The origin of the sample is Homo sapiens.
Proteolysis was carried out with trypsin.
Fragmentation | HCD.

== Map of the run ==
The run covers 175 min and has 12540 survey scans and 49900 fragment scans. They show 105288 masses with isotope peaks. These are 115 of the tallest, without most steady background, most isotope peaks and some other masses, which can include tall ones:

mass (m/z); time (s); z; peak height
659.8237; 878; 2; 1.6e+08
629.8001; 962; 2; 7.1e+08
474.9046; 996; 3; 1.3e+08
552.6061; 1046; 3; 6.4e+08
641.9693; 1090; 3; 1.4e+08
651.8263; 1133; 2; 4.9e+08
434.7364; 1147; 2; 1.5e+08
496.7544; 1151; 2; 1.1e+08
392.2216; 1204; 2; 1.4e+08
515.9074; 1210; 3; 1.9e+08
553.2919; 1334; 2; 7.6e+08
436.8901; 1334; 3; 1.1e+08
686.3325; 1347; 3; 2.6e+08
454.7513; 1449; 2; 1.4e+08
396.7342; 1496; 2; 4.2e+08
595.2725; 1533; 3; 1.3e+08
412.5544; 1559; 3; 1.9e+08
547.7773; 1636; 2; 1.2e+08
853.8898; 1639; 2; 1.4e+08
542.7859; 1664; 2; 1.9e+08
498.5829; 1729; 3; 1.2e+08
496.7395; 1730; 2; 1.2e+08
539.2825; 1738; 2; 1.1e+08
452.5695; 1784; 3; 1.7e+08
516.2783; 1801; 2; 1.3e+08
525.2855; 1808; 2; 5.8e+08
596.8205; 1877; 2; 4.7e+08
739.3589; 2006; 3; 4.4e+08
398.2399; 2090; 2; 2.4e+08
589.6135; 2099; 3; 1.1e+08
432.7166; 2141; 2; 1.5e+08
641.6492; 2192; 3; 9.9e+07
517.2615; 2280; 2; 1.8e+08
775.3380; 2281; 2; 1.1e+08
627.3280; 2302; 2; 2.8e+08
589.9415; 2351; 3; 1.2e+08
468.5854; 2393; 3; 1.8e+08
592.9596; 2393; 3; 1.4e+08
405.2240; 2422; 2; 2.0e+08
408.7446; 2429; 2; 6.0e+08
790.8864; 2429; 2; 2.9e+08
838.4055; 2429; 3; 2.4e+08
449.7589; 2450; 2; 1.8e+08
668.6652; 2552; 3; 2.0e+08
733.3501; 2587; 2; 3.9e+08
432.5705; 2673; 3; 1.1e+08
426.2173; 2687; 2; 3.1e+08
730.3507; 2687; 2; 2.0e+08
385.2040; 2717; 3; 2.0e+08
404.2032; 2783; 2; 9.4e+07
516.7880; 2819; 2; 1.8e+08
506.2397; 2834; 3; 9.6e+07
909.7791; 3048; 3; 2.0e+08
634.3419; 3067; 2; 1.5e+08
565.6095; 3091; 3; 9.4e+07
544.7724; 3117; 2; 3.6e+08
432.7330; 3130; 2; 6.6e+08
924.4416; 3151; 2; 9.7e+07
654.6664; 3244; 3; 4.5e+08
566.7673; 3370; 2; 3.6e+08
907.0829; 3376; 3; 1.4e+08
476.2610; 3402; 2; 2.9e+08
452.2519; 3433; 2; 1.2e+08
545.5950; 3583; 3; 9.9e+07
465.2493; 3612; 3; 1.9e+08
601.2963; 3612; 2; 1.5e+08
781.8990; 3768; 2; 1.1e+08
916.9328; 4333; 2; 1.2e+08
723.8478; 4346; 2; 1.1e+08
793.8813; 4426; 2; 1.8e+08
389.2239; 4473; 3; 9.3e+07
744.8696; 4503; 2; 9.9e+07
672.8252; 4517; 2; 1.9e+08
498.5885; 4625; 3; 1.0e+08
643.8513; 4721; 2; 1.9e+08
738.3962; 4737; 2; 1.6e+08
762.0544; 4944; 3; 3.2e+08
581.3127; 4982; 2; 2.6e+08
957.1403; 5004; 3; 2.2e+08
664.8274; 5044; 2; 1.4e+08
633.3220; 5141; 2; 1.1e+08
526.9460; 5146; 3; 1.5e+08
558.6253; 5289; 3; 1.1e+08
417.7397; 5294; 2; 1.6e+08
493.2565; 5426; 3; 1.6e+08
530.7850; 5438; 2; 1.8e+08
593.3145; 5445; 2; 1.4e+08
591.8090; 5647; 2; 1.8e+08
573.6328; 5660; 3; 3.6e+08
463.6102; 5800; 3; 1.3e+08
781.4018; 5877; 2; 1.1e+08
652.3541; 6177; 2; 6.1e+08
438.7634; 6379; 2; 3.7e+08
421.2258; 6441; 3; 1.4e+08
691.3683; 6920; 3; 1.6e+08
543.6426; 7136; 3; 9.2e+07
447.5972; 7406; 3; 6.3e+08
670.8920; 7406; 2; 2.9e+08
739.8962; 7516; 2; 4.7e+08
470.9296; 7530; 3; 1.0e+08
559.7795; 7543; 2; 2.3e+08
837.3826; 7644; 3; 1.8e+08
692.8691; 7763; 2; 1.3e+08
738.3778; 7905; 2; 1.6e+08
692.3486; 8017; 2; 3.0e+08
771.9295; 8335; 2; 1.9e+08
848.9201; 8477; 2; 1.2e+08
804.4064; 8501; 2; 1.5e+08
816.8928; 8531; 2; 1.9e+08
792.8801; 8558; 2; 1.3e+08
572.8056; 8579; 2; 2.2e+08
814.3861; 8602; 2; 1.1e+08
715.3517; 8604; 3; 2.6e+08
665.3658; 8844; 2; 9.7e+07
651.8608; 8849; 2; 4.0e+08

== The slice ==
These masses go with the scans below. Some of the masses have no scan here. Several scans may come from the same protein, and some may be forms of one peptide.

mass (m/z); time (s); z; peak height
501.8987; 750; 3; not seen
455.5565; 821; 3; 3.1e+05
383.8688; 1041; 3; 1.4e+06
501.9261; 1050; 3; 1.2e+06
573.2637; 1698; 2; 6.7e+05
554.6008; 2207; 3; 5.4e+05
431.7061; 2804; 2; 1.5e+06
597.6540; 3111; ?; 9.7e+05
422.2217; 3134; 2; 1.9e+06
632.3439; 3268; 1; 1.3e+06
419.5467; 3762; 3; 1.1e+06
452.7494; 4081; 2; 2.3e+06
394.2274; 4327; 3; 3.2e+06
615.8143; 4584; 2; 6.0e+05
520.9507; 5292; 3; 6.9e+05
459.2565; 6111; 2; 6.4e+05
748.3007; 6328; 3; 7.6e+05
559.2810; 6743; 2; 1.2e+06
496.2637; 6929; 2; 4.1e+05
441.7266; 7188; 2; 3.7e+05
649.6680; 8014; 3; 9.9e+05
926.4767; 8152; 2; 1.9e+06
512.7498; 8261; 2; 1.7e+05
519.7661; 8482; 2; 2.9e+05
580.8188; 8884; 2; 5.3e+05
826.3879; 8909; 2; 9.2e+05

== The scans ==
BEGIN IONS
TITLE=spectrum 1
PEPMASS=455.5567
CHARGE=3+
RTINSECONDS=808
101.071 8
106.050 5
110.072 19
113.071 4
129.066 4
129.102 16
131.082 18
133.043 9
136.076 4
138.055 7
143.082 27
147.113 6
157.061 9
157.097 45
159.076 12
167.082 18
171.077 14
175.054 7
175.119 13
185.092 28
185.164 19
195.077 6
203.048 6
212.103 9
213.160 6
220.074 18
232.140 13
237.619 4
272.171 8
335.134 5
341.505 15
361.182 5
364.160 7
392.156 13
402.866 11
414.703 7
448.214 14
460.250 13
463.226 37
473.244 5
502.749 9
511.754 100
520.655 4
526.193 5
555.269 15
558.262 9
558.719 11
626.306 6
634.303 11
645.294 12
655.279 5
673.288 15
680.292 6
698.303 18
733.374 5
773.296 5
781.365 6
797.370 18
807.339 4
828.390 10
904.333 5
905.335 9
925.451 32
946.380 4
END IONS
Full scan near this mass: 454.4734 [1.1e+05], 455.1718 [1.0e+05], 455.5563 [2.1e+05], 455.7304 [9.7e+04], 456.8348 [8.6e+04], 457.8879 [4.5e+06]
Best hit: ASPSPPSSGHSTPR, 0.99
Source protein: Liprin-alpha-3 (PPFIA3, O75145)
Marked peaks: 511.754 [y10++] | 463.226 [y9++] | 925.451 [y9] | 110.072 [H immonium] | 131.082 [a2] | 555.269 [y11++] | 460.250 [y4] | 175.119 [y1] | 159.076 [b2] | 402.866 [y12+++] | 828.390 [y8] | 502.749 [y10-H2O++] | 272.171 [y2] | 414.703 [y8++]

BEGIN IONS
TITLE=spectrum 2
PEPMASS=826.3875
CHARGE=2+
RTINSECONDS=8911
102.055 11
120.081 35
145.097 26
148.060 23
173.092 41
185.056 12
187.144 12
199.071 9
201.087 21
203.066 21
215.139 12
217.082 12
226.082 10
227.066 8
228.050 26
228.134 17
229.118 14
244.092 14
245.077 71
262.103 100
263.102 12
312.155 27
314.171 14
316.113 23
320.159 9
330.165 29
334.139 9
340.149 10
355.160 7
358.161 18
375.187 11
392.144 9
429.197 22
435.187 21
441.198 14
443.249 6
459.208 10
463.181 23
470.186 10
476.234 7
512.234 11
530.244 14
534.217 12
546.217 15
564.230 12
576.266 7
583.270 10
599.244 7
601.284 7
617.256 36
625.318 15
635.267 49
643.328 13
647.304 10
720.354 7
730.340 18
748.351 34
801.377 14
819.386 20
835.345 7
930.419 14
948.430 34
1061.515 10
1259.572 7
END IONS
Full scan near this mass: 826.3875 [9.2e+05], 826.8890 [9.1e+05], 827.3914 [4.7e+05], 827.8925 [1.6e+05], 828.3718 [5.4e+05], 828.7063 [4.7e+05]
Best hit: TAFDEAIAELDTLNE, 0.99
Source protein: 14-3-3 protein theta (YWHAQ, P27348) (or a close relative)
Marked peaks: 262.103 [y2] | 245.077 [y2-NH3] | 635.267 [b6] | 173.092 [b2] | 617.256 [b6-H2O] | 120.081 [F immonium] | 948.430 [b9] | 748.351 [b7] | 330.165 [int(LDT)] | 312.155 [int(LDT-H2O)] | 145.097 [a2] | 148.060 [y1] | 463.181 [int(AFDE)] | 316.113 [int(DEA)] | 429.197 [int(DEAI)] | 201.087 [int(EA)] | 435.187 [b4] | 819.386 [b8] | 730.340 [b7-H2O] | 358.161 [y3-NH3] | 228.134 [int(LN)] | 546.217 [b5-H2O] | 801.377 [b8-H2O] | 229.118 [int(LD)] | 930.419 [b9-H2O] | 244.092 [y2-H2O] | 314.171 [int(EAI)] | 187.144 [int(TL-CO)] | 215.139 [int(TL)] | 564.230 [b5] | 263.102 [int(FD)] | 217.082 [int(DT)] | 102.055 [E immonium] | 375.187 [y3] | 1061.515 [b10] | 459.208 [y4-NH3] | 199.071 [int(DT-H2O)] | 392.144 [int(FDE)] | 320.159 [b3] | 334.139 [int(AFD)] | 476.234 [y4] | 1259.572 [b12-H2O] | 720.354 [a7] | 443.249 [int(LDTL)]

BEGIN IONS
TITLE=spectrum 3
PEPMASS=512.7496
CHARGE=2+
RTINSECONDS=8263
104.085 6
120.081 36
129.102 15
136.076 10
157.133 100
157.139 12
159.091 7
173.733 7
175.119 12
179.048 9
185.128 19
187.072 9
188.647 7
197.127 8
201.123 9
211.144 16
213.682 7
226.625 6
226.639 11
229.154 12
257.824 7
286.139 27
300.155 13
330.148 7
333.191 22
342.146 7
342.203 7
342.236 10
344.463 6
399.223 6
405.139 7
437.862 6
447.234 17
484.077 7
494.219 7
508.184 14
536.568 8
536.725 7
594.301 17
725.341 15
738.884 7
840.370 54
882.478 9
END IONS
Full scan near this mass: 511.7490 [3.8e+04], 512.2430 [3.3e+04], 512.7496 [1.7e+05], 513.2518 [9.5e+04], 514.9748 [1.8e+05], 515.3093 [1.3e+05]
Best hit: ALDMFNWK, 0.99
Source protein: Intraflagellar transport protein 140 homolog (IFT140, Q96RY7)
Marked peaks: 157.133 [a2] | 840.370 [y6] | 120.081 [F immonium] | 333.191 [y2] | 185.128 [b2] | 447.234 [y3] | 594.301 [y4] | 129.102 [y1-H2O] | 725.341 [y5] | 508.184 [int(DMFN)] | 300.155 [b3] | 159.091 [W immonium]

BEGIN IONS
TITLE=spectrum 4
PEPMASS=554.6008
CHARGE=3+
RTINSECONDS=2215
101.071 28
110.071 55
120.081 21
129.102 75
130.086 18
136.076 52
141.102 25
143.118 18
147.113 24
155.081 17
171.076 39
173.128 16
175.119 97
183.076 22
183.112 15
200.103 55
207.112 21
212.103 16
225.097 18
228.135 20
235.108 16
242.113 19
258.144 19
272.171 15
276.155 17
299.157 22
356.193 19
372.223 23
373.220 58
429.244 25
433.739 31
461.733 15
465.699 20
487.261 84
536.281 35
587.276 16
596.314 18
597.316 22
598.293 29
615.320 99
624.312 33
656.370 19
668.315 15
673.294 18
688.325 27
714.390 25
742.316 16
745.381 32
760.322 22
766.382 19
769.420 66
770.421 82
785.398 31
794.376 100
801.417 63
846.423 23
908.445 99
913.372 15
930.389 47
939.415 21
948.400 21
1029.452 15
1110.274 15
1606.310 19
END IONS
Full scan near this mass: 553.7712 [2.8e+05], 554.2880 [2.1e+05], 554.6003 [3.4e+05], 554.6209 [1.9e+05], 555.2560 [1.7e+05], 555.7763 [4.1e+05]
Best hit: KEWNDSTSVQNPTR, 0.99
Source protein: Deoxynucleoside triphosphate triphosphohydrolase SAMHD1 (SAMHD1, Q9Y3Z3)
Marked peaks: 615.320 [y5] | 175.119 [y1] | 487.261 [y4] | 801.417 [y7] | 373.220 [y3] | 930.389 [b8-H2O] | 598.293 [y5-NH3] | 101.071 [Q immonium] | 714.390 [y6] | 299.157 [y5-H2O++] | 597.316 [y5-H2O] | 760.322 [b6] | 948.400 [b8] | 465.699 [b8-H2O++] | 258.144 [b2] | 356.193 [y3-NH3] | 673.294 [b5] | 742.316 [b6-H2O] | 1029.452 [b9-H2O]

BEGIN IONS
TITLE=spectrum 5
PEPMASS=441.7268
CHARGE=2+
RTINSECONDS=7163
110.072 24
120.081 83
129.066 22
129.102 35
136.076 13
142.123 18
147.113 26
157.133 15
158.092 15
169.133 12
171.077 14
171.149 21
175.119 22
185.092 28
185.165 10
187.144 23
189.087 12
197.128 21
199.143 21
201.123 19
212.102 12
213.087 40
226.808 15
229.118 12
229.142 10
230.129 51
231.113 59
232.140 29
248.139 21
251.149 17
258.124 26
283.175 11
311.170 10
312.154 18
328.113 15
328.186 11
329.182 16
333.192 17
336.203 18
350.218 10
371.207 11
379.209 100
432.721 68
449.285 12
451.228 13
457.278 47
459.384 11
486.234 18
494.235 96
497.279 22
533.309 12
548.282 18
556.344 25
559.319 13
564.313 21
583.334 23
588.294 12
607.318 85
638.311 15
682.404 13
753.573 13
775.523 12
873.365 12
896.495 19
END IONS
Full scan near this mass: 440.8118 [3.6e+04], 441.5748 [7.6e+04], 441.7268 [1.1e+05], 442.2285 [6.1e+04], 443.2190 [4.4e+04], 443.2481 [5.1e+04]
Best hit: QFLDFGR, 0.99
Source protein: [Pyruvate dehydrogenase (acetyl-transferring)] kinase isozyme 3, mitochondrial (PDK3, Q15120)
Marked peaks: 379.209 [y3] | 494.235 [y4] | 607.318 [y5] | 120.081 [F immonium] | 432.721 [precursor-H2O++] | 232.140 [y2] | 258.124 [b2-H2O] | 175.119 [y1] | 248.139 [a2] | 486.234 [b4-H2O] | 158.092 [y1-NH3] | 371.207 [b3-H2O]

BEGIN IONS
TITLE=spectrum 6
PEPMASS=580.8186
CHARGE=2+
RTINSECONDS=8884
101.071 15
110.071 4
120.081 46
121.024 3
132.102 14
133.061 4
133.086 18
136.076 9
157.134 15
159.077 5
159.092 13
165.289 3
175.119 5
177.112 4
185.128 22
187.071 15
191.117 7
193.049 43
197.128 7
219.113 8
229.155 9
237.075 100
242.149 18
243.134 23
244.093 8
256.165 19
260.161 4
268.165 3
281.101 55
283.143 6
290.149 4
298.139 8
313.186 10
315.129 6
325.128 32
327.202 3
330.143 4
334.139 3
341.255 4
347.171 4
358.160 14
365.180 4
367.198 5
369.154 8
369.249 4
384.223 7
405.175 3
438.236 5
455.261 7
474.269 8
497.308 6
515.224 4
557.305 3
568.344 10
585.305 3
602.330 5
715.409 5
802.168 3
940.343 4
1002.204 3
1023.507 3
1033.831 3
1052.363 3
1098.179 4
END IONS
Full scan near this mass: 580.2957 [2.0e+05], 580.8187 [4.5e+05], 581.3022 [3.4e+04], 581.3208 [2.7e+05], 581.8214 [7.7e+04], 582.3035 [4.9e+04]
Best hit: IAALQAFADQL, 0.99
Source protein: Spectrin alpha chain, non-erythrocytic 1 (SPTAN1, Q13813)
Marked peaks: 120.081 [F immonium] | 243.134 [y2-NH3] | 185.128 [b2] | 256.165 [b3] | 242.149 [y2-H2O] | 101.071 [Q immonium] | 157.134 [a2] | 132.102 [y1] | 358.160 [y3-NH3] | 568.344 [b6] | 313.186 [int(ALQ)] | 384.223 [int(AALQ)] | 497.308 [b5] | 315.129 [int(ADQ)] | 715.409 [b7] | 369.249 [b4] | 341.255 [a4] | 260.161 [y2] | 290.149 [int(AFA)] | 347.171 [int(QAF)] | 334.139 [int(FAD)] | 405.175 [int(AFAD)]

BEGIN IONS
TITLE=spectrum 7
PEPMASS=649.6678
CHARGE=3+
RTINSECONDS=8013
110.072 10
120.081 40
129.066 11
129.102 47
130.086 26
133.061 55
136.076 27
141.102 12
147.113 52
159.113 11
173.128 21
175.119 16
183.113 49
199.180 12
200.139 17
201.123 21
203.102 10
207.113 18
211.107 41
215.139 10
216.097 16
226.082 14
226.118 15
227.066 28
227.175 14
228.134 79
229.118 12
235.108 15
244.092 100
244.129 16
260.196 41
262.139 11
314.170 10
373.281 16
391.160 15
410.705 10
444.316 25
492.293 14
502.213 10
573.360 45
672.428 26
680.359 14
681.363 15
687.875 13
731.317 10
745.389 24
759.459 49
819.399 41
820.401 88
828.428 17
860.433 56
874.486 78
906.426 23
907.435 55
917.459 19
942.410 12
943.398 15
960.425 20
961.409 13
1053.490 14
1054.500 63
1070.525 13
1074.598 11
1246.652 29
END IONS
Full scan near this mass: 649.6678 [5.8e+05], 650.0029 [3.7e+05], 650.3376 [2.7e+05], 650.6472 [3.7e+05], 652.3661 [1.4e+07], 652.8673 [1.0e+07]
Best hit: LNTEDKGDSLDSVEALIK, 0.99
Source protein: Spectrin alpha chain, non-erythrocytic 1 (SPTAN1, Q13813)
Marked peaks: 228.134 [b2] | 874.486 [y8] | 860.433 [y16++] | 147.113 [y1] | 759.459 [y7] | 129.102 [y1-H2O] | 573.360 [y5] | 260.196 [y2] | 211.107 [b2-NH3] | 1246.652 [y12] | 130.086 [y1-NH3] | 672.428 [y6] | 444.316 [y4] | 745.389 [y14++] | 960.425 [b9] | 917.459 [y17++] | 200.139 [a2] | 373.281 [y3] | 943.398 [b9-NH3] | 687.875 [y13++] | 942.410 [b9-H2O] | 1074.598 [y10] | 314.170 [int(EAL)]

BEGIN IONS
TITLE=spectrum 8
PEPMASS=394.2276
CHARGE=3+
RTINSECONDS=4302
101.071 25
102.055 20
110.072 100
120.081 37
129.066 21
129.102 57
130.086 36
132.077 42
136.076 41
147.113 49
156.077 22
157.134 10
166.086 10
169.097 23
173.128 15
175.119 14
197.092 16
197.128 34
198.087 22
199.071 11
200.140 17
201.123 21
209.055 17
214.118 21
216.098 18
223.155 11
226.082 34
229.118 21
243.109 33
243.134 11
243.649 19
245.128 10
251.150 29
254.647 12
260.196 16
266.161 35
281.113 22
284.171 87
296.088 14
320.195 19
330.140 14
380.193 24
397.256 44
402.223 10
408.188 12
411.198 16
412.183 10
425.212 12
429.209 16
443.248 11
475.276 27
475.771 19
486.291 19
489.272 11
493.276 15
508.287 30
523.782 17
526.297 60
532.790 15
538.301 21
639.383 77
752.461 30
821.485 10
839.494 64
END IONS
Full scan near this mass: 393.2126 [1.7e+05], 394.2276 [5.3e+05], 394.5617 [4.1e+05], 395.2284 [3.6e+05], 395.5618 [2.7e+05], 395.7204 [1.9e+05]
Best hit: ELHKLEGNLK, 0.60
Source protein: Myosin-15 (MYH15, Q9Y2K3), if the peptide is right
Marked peaks: 110.072 [H immonium] | 129.102 [y1-H2O] | 147.113 [y1] | 130.086 [y1-NH3] | 508.287 [b4] | 380.193 [b3] | 102.055 [a1] | 260.196 [y2] | 254.647 [b4++] | 243.134 [b2]

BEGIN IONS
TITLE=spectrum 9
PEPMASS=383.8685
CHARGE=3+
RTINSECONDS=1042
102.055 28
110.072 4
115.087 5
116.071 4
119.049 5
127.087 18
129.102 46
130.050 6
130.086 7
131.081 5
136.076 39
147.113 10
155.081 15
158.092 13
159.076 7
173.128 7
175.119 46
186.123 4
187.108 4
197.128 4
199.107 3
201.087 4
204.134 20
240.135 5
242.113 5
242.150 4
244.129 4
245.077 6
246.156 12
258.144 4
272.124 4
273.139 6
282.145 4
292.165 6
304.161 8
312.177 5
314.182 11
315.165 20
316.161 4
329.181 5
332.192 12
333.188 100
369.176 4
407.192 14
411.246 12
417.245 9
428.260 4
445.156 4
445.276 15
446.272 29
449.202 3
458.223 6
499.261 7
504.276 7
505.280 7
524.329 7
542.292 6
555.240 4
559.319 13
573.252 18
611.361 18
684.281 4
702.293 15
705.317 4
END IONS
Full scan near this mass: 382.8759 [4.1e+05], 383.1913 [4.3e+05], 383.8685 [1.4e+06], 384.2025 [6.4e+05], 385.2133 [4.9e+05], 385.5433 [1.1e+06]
Best hit: YKDPSNLQGK, 0.99
Source protein: Spectrin alpha chain, non-erythrocytic 1 (SPTAN1, Q13813)
Marked peaks: 129.102 [y1-H2O] | 136.076 [Y immonium] | 315.165 [y3-NH3] | 204.134 [y2] | 445.276 [y4] | 407.192 [b3] | 559.319 [y5] | 332.192 [y3] | 314.182 [y3-H2O] | 147.113 [y1] | 130.086 [y1-NH3] | 542.292 [y5-NH3] | 292.165 [b2] | 186.123 [y2-H2O] | 187.108 [y2-NH3] | 705.317 [b6]

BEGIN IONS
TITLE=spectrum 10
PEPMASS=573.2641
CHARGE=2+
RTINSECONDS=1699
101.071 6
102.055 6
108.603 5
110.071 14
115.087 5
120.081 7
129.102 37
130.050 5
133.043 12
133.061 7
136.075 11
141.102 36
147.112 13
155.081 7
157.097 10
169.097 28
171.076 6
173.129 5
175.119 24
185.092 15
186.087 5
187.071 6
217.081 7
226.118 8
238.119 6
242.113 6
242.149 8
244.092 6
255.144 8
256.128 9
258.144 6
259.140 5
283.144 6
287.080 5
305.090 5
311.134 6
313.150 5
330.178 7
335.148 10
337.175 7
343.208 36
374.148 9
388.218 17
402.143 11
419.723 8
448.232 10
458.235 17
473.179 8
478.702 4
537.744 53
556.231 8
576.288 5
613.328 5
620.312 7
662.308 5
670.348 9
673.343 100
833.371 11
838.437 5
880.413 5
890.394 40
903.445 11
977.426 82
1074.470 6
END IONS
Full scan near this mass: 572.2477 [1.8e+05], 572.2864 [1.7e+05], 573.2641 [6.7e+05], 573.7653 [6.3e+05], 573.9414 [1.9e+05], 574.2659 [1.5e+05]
Best hit: APSGC(cam)PQLC(cam)R, 0.99
Source protein: Leucine-rich repeat transmembrane neuronal protein 1 (LRRTM1, Q86UE6)
Marked peaks: 673.343 [y5] | 977.426 [y8] | 537.744 [y9++] | 890.394 [y7] | 141.102 [a2] | 169.097 [b2] | 175.119 [y1] | 185.092 [int(PS)] | 133.043 [C(cam) immonium] | 402.143 [int(PSGC(cam))] | 833.371 [y6] | 157.097 [int(PS-CO)] | 448.232 [y3] | 335.148 [y2] | 256.128 [b3] | 242.149 [int(QL)] | 473.179 [b5] | 226.118 [int(PQ)] | 337.175 [y5++] | 242.113 [int(PSG)] | 1074.470 [y9] | 101.071 [Q immonium] | 238.119 [b3-H2O] | 305.090 [int(SGC(cam))] | 576.288 [y4] | 313.150 [b4] | 287.080 [int(SGC(cam)-H2O)]

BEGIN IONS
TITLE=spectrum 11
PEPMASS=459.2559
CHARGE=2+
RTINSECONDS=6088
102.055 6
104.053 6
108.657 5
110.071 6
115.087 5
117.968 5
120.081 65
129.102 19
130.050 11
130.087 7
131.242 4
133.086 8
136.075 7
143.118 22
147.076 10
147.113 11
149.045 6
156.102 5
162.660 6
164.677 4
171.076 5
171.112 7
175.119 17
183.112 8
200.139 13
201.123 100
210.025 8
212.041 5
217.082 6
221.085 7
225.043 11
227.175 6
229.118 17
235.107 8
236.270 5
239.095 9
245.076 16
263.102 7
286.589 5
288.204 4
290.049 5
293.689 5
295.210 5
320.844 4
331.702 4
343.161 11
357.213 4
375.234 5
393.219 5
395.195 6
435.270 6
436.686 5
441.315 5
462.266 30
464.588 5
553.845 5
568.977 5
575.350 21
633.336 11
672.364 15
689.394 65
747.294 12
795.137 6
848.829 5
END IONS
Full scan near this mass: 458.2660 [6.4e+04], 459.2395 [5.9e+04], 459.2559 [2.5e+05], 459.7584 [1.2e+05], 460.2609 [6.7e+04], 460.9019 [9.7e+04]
Best hit: DINLSSLR, 0.99
Source protein: Disco-interacting protein 2 homolog C (DIP2C, Q9Y2E4)
Marked peaks: 201.123 [a2] | 689.394 [y6] | 462.266 [y4] | 575.350 [y5] | 175.119 [y1] | 229.118 [b2] | 672.364 [y6-NH3] | 343.161 [b3] | 375.234 [y3] | 288.204 [y2]

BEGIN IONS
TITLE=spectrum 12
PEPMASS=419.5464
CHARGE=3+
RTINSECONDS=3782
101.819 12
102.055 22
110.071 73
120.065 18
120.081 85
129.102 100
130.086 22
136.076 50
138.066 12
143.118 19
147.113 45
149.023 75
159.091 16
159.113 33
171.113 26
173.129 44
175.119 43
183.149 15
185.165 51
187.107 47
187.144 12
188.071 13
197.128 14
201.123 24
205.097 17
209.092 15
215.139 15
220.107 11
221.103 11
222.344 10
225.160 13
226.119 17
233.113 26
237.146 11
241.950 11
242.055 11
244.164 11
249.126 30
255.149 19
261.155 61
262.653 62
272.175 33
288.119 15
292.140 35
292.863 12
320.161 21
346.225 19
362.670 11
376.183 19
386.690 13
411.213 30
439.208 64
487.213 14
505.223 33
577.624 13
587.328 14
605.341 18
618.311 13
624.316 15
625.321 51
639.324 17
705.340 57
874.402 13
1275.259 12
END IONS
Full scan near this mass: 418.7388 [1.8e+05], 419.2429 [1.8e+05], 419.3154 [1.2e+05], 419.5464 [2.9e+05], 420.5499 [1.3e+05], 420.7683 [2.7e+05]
Best hit: PGHFISIEDNK, 0.99
Source protein: Mitochondrial tRNA-specific 2-thiouridylase 1 (TRMU, O75648)
Marked peaks: 129.102 [y1-H2O] | 120.081 [F immonium] | 110.071 [H immonium] | 439.208 [b4] | 261.155 [y2] | 705.340 [y6] | 147.113 [y1] | 292.140 [b3] | 505.223 [y4] | 411.213 [a4] | 130.086 [y1-NH3] | 102.055 [E immonium] | 376.183 [y3] | 639.324 [b6] | 487.213 [y4-H2O] | 618.311 [y5] | 220.107 [b4++]

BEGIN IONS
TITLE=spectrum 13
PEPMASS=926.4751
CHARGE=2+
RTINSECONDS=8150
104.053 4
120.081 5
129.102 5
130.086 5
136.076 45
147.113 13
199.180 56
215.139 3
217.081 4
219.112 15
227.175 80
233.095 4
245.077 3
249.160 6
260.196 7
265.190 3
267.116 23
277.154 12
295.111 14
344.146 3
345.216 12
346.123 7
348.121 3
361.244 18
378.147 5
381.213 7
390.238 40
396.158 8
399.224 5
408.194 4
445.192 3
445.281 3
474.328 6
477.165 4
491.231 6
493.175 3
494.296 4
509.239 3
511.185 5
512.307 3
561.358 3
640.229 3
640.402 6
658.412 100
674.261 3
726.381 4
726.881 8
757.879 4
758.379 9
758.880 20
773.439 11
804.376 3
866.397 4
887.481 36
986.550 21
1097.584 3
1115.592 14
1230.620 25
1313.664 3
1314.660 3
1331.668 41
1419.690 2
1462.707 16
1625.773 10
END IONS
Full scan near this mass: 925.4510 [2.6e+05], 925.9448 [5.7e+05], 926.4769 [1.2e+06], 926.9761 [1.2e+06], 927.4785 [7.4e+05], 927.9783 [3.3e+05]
Best hit: ILYMTDEVNDPSLTIK, 0.99
Source protein: Cytochrome c oxidase subunit 2 (MT-CO2, P00403)
Marked peaks: 658.412 [y6] | 227.175 [b2] | 199.180 [a2] | 136.076 [Y immonium] | 1331.668 [y12] | 390.238 [b3] | 887.481 [y8] | 1230.620 [y11] | 267.116 [int(YM-CO)] | 986.550 [y9] | 361.244 [y3] | 1462.707 [y13] | 1115.592 [y10] | 295.111 [int(YM)] | 147.113 [y1] | 277.154 [int(LY)] | 773.439 [y7] | 1625.773 [y14] | 396.158 [int(YMT)] | 260.196 [y2] | 346.123 [int(TDE)] | 249.160 [int(LY-CO)] | 640.402 [y6-H2O] | 474.328 [y4] | 399.224 [int(PSLT)] | 378.147 [int(YMT-H2O)] | 511.185 [int(YMTD)] | 130.086 [y1-NH3] | 129.102 [y1-H2O] | 233.095 [int(MT)] | 408.194 [int(LYM)] | 477.165 [int(MTDE)] | 866.397 [b7] | 217.081 [int(TD)] | 104.053 [M immonium] | 1314.660 [y12-H2O iso1] | 445.192 [int(TDEV)] | 1097.584 [y10-H2O] | 509.239 [int(LYMT)] | 348.121 [int(MTD)] | 1313.664 [y12-H2O] | 245.077 [int(DE)] | 804.376 [y14-H2O++] | 344.146 [int(DEV)] | 561.358 [y5] | 512.307 [int(PSLTI)] | 215.139 [int(LT)]

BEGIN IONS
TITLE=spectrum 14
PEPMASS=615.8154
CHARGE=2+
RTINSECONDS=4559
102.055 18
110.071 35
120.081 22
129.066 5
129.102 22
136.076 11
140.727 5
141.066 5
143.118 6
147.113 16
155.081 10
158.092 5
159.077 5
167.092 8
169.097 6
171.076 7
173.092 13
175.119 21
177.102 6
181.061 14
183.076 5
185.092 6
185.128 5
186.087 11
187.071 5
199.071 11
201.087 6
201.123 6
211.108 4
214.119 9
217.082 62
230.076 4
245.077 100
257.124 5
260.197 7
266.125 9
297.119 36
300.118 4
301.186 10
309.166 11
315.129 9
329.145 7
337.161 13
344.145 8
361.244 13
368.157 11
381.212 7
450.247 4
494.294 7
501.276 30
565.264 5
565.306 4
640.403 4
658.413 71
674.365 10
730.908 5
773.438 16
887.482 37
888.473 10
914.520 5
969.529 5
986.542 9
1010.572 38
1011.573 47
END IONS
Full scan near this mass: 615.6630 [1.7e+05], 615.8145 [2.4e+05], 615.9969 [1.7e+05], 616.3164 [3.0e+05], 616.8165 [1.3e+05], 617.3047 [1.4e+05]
Against scan 13, this peptide measures about 621.32 Da lighter. Recurring here: scan 13's y1, y2, y3, y6, y7, y8 and y9. Shifted by that mass: scan 13's b7 to 245.077 (b2 here).
Best hit: DEVNDPSLTIK, 0.99
Source protein: Cytochrome c oxidase subunit 2 (MT-CO2, P00403)
Marked peaks: 245.077 [b2] | 658.413 [y6] | 217.082 [a2] | 887.482 [y8] | 129.102 [y1-H2O] | 102.055 [E immonium] | 773.438 [y7] | 147.113 [y1] | 361.244 [y3] | 986.542 [y9] | 344.145 [b3] | 260.197 [y2] | 329.145 [int(VND)] | 969.529 [y9-NH3] | 300.118 [int(DPS)] | 640.403 [y6-H2O]

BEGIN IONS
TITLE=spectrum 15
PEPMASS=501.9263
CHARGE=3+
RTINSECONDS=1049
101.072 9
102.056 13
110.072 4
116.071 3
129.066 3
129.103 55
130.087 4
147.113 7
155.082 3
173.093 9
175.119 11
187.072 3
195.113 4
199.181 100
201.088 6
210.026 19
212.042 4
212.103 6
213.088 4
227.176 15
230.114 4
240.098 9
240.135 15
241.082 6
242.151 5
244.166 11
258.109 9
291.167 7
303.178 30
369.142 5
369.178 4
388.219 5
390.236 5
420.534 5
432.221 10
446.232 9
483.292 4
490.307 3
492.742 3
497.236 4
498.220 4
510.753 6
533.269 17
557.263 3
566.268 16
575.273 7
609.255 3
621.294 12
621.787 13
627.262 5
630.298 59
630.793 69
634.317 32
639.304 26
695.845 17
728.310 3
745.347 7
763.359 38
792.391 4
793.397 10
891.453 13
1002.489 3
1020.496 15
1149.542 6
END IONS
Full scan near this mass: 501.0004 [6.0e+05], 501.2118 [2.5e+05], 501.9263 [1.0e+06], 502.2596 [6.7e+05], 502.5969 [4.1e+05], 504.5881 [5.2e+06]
Best hit: LIQEEKETTEQR, 0.99
Source protein: Liprin-alpha-3 (PPFIA3, O75145)
Marked peaks: 199.181 [a2] | 630.793 [y10-NH3++] | 630.298 [y10-H2O++] | 763.359 [y6] | 634.317 [y5] | 303.178 [y2] | 639.304 [y10++] | 533.269 [y4] | 695.845 [y11++] | 566.268 [y9-H2O++] | 227.176 [b2] | 1020.496 [y8] | 891.453 [y7] | 102.056 [E immonium] | 175.119 [y1] | 432.221 [y3] | 101.072 [Q immonium] | 240.098 [int(QE-H2O)] | 446.232 [y7++] | 258.109 [int(QE)] | 745.347 [y6-H2O] | 575.273 [y9++] | 1149.542 [y9] | 510.753 [y8++] | 242.151 [int(IQ)] | 230.114 [int(QE-CO)] | 1002.489 [y8-H2O]

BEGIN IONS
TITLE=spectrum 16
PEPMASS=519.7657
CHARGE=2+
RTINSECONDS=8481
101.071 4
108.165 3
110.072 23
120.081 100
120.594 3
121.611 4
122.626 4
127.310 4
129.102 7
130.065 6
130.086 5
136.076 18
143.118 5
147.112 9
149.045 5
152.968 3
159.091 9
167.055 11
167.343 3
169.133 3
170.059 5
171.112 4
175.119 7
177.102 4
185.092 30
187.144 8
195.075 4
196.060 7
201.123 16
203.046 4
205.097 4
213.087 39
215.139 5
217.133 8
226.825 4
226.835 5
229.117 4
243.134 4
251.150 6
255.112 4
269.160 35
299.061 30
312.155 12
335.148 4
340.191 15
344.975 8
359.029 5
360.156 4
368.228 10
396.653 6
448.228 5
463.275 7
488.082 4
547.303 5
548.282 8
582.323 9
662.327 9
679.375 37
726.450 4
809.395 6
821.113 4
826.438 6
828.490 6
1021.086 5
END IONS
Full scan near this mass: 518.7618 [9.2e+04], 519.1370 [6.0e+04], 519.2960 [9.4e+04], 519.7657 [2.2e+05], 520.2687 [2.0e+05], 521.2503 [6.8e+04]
Best hit: DPFPDVVHL, 0.98
Source protein: Microtubule-associated serine/threonine-protein kinase 1 (MAST1, Q9Y2H9)
Marked peaks: 120.081 [F immonium] | 213.087 [b2] | 679.375 [y6] | 269.160 [y2] | 185.092 [a2] | 110.072 [H immonium] | 340.191 [y6++] | 312.155 [int(PDV)] | 368.228 [y3] | 582.323 [y5] | 548.282 [int(PDVVH)] | 826.438 [y7] | 251.150 [y2-H2O] | 360.156 [b3] | 195.075 [b2-H2O]

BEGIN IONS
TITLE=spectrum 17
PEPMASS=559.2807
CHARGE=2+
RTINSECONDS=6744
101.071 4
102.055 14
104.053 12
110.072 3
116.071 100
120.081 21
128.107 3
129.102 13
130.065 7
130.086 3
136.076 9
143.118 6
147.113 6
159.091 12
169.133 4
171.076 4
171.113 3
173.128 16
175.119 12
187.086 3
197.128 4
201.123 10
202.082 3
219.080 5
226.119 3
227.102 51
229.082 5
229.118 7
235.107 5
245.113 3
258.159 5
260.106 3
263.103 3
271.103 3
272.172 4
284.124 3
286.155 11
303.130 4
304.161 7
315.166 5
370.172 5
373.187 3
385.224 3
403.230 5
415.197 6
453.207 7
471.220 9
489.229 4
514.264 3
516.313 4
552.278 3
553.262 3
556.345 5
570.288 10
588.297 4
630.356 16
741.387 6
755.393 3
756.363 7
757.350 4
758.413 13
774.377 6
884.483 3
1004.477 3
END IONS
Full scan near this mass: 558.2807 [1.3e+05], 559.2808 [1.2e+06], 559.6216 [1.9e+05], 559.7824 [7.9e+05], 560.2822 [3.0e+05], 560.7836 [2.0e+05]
Best hit: VTNSSVWVEP, 0.99
Source protein: F-box only protein 2 (FBXO2, Q9UK22)
Marked peaks: 116.071 [y1] | 227.102 [y2-H2O] | 173.128 [a2] | 102.055 [E immonium] | 159.091 [W immonium] | 286.155 [int(VW)] | 201.123 [b2] | 570.288 [b6-H2O] | 471.220 [b5-H2O] | 229.118 [int(VE)] | 756.363 [b7-H2O] | 774.377 [b7] | 415.197 [int(WVE)] | 258.159 [int(VW-CO)] | 315.166 [b3] | 303.130 [int(TNS)] | 757.350 [b7-NH3] | 588.297 [b6] | 489.229 [b5] | 245.113 [y2] | 373.187 [int(SVW)] | 202.082 [int(NS)] | 385.224 [int(VWV)] | 514.264 [int(VWVE)]

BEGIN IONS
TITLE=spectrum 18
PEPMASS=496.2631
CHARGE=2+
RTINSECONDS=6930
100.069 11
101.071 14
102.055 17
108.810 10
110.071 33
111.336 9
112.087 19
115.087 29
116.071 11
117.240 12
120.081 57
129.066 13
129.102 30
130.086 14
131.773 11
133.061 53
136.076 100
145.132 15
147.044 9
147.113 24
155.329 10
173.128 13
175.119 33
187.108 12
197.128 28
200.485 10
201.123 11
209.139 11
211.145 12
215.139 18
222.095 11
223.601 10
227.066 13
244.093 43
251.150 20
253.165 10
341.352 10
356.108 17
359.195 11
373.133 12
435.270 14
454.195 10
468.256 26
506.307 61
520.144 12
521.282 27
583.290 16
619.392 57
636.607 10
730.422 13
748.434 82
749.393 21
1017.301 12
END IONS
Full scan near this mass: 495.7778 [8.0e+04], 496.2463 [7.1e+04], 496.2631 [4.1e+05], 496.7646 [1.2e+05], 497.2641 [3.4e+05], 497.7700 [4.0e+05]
Best hit: DQEIAFLR, 0.99
Source protein: E3 ubiquitin-protein ligase TRAF7 (TRAF7, Q6Q0C0)
Marked peaks: 748.434 [y6] | 506.307 [y4] | 120.081 [F immonium] | 619.392 [y5] | 244.093 [b2] | 175.119 [y1] | 112.087 [R-NH3 immonium] | 356.108 [b3-NH3] | 102.055 [E immonium] | 435.270 [y3] | 101.071 [Q immonium] | 227.066 [b2-NH3] | 730.422 [y6-H2O] | 373.133 [b3]

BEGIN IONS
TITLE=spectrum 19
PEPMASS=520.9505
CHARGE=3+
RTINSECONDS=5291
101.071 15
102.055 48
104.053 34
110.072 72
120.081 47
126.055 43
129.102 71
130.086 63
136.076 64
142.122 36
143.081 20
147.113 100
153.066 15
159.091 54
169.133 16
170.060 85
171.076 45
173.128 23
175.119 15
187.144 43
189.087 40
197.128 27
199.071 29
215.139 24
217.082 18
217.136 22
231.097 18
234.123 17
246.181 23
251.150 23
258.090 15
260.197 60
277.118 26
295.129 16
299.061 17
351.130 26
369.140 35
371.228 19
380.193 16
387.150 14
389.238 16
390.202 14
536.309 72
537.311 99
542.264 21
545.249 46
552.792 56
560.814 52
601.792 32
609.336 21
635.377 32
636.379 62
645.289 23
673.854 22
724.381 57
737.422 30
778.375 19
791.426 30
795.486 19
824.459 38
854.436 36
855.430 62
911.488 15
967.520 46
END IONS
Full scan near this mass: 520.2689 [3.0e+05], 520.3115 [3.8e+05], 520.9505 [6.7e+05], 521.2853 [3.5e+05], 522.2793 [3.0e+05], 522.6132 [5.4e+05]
Best hit: LTELHLEHNDLVK, 0.99
Source protein: Leucine-rich repeat transmembrane neuronal protein 1 (LRRTM1, Q86UE6)
Marked peaks: 147.113 [y1] | 110.072 [H immonium] | 129.102 [y1-H2O] | 130.086 [y1-NH3] | 724.381 [y12++] | 552.792 [y9++] | 102.055 [E immonium] | 967.520 [y8] | 187.144 [a2] | 854.436 [y7] | 601.792 [b10++] | 197.128 [b2-H2O] | 215.139 [b2] | 246.181 [y2] | 673.854 [y11++] | 609.336 [y10++] | 380.193 [int(ELH)]

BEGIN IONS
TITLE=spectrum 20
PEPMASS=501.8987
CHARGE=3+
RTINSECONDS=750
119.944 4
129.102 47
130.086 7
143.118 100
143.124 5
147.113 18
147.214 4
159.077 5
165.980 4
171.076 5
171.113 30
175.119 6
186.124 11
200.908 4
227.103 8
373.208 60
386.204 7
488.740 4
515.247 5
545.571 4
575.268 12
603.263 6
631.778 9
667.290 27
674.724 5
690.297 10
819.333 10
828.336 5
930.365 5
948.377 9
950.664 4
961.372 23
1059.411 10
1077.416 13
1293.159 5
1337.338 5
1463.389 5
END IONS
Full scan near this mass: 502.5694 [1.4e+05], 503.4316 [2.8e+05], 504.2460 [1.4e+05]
Best hit: AVAGKEEEDSDPEK, 0.99
Source protein: Phospholipid-transporting ATPase ABCA3 (ABCA3, Q99758)
Marked peaks: 143.118 [a2] | 373.208 [y3] | 129.102 [y1-H2O] | 171.113 [b2] | 667.290 [y12++] | 147.113 [y1] | 1077.416 [y9] | 575.268 [y5] | 186.124 [int(GK)] | 690.297 [y6] | 1059.411 [y9-H2O] | 819.333 [y7] | 631.778 [y11++] | 948.377 [y8] | 227.103 [int(PE)] | 130.086 [y1-NH3] | 386.204 [int(AGKE)] | 603.263 [y10++] | 930.365 [y8-H2O]

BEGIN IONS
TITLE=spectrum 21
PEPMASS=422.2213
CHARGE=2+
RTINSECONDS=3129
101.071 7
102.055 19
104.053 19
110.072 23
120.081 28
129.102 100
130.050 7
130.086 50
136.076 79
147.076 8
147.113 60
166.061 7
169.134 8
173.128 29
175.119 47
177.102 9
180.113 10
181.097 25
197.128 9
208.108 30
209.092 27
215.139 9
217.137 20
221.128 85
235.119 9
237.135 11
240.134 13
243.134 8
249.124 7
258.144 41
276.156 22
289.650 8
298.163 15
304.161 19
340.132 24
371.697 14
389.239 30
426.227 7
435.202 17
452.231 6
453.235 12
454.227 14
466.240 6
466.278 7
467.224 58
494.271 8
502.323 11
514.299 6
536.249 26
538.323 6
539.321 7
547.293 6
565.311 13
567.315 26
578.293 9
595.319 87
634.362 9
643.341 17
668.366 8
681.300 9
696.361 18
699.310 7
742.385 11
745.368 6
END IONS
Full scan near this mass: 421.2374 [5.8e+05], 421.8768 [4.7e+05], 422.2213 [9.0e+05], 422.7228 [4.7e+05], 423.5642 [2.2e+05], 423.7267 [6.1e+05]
Best hit: no reliable match

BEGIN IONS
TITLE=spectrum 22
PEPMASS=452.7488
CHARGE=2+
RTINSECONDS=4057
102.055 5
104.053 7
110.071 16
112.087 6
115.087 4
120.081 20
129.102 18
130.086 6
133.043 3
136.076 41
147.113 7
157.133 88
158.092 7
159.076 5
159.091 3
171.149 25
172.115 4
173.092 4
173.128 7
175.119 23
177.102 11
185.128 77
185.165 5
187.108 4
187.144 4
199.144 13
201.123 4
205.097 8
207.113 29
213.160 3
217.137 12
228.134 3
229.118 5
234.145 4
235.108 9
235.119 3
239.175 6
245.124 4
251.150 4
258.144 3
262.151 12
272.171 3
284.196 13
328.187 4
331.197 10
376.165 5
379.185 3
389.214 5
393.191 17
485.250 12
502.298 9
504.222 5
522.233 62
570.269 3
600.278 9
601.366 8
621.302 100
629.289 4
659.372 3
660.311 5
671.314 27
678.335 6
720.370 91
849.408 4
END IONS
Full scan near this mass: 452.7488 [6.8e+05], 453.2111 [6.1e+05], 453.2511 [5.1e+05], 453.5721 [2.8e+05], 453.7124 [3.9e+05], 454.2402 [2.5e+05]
Best hit: unknown

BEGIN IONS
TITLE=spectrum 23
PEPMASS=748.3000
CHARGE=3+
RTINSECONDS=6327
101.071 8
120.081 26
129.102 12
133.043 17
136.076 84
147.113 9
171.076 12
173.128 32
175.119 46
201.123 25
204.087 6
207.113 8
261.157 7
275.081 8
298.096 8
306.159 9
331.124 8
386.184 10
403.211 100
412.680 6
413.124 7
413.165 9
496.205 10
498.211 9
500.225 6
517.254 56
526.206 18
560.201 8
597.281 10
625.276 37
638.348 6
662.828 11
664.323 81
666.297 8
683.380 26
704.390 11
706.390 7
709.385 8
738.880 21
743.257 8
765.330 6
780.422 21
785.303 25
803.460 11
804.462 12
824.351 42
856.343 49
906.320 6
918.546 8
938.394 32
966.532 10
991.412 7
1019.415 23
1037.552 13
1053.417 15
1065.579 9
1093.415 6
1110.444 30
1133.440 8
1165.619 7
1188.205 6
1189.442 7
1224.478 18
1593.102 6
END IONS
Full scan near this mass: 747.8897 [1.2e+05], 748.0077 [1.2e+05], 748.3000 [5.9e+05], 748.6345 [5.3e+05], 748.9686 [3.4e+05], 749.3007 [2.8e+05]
Best hit: LDC(cam)HVC(cam)AYNGDNC(cam)FNPMR, 0.99
Source protein: Ly-6/neurotoxin-like protein 1 (LYNX1, P0DP58)
Marked peaks: 403.211 [y3] | 136.076 [Y immonium] | 664.323 [y5] | 517.254 [y4] | 856.343 [b7] | 175.119 [y1] | 824.351 [y6] | 625.276 [b5] | 938.394 [y7] | 1110.444 [y9] | 120.081 [F immonium] | 785.303 [b6] | 201.123 [a2] | 1019.415 [b8] | 1224.478 [y10] | 526.206 [b4] | 133.043 [C(cam) immonium] | 1053.417 [y8] | 597.281 [a5] | 386.184 [y3-NH3] | 306.159 [y2] | 498.211 [a4] | 1133.440 [b9] | 275.081 [int(NC(cam))] | 298.096 [int(C(cam)H)] | 413.124 [int(DC(cam)H)] | 991.412 [a8] | 500.225 [y4-NH3] | 1093.415 [y9-NH3] | 412.680 [y6++]

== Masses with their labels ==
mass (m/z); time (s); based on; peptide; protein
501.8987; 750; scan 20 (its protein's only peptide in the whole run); AVAGKEEEDSDPEK; ABCA3 (rests on one peptide)
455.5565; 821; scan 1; ASPSPPSSGHSTPR; PPFIA3
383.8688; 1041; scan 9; YKDPSNLQGK; SPTAN1
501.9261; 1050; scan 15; LIQEEKETTEQR; PPFIA3
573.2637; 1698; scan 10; APSGC(cam)PQLC(cam)R; LRRTM1
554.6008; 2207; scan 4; KEWNDSTSVQNPTR; SAMHD1
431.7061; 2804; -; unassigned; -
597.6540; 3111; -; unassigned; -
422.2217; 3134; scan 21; unassigned; -
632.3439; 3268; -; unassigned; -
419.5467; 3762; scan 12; PGHFISIEDNK; TRMU
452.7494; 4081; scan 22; unassigned; -
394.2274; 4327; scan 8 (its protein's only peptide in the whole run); ELHKLEGNLK (uncertain); MYH15, if the peptide is right (rests on one peptide)
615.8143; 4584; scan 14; DEVNDPSLTIK; MT-CO2
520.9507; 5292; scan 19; LTELHLEHNDLVK; LRRTM1
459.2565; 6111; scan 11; DINLSSLR; DIP2C
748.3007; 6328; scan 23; LDC(cam)HVC(cam)AYNGDNC(cam)FNPMR; LYNX1
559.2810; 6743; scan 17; VTNSSVWVEP; FBXO2
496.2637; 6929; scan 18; DQEIAFLR; TRAF7
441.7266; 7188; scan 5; QFLDFGR; PDK3
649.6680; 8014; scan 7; LNTEDKGDSLDSVEALIK; SPTAN1
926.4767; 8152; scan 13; ILYMTDEVNDPSLTIK; MT-CO2
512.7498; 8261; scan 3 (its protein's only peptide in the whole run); ALDMFNWK; IFT140 (rests on one peptide)
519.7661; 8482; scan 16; DPFPDVVHL; MAST1
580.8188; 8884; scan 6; IAALQAFADQL; SPTAN1
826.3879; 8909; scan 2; TAFDEAIAELDTLNE; YWHAQ (or a close relative)

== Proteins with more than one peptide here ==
- Scans 1 and 15: 2 peptides of Liprin-alpha-3 (PPFIA3, O75145). These scans cover residues 619-630 and 665-678 of its 1194 residues.
- Scans 6, 7 and 9: 3 peptides of Spectrin alpha chain, non-erythrocytic 1 (SPTAN1, Q13813). These scans cover residues 601-610, 1468-1485 and 1501-1511 of its 2472 residues.
- Scans 10 and 19: 2 peptides of Leucine-rich repeat transmembrane neuronal protein 1 (LRRTM1, Q86UE6). These scans cover residues 35-44 and 211-223 of its 522 residues.
- Scans 13 and 14: 2 peptides of Cytochrome c oxidase subunit 2 (MT-CO2, P00403). These scans cover residues 83-98 of its 227 residues.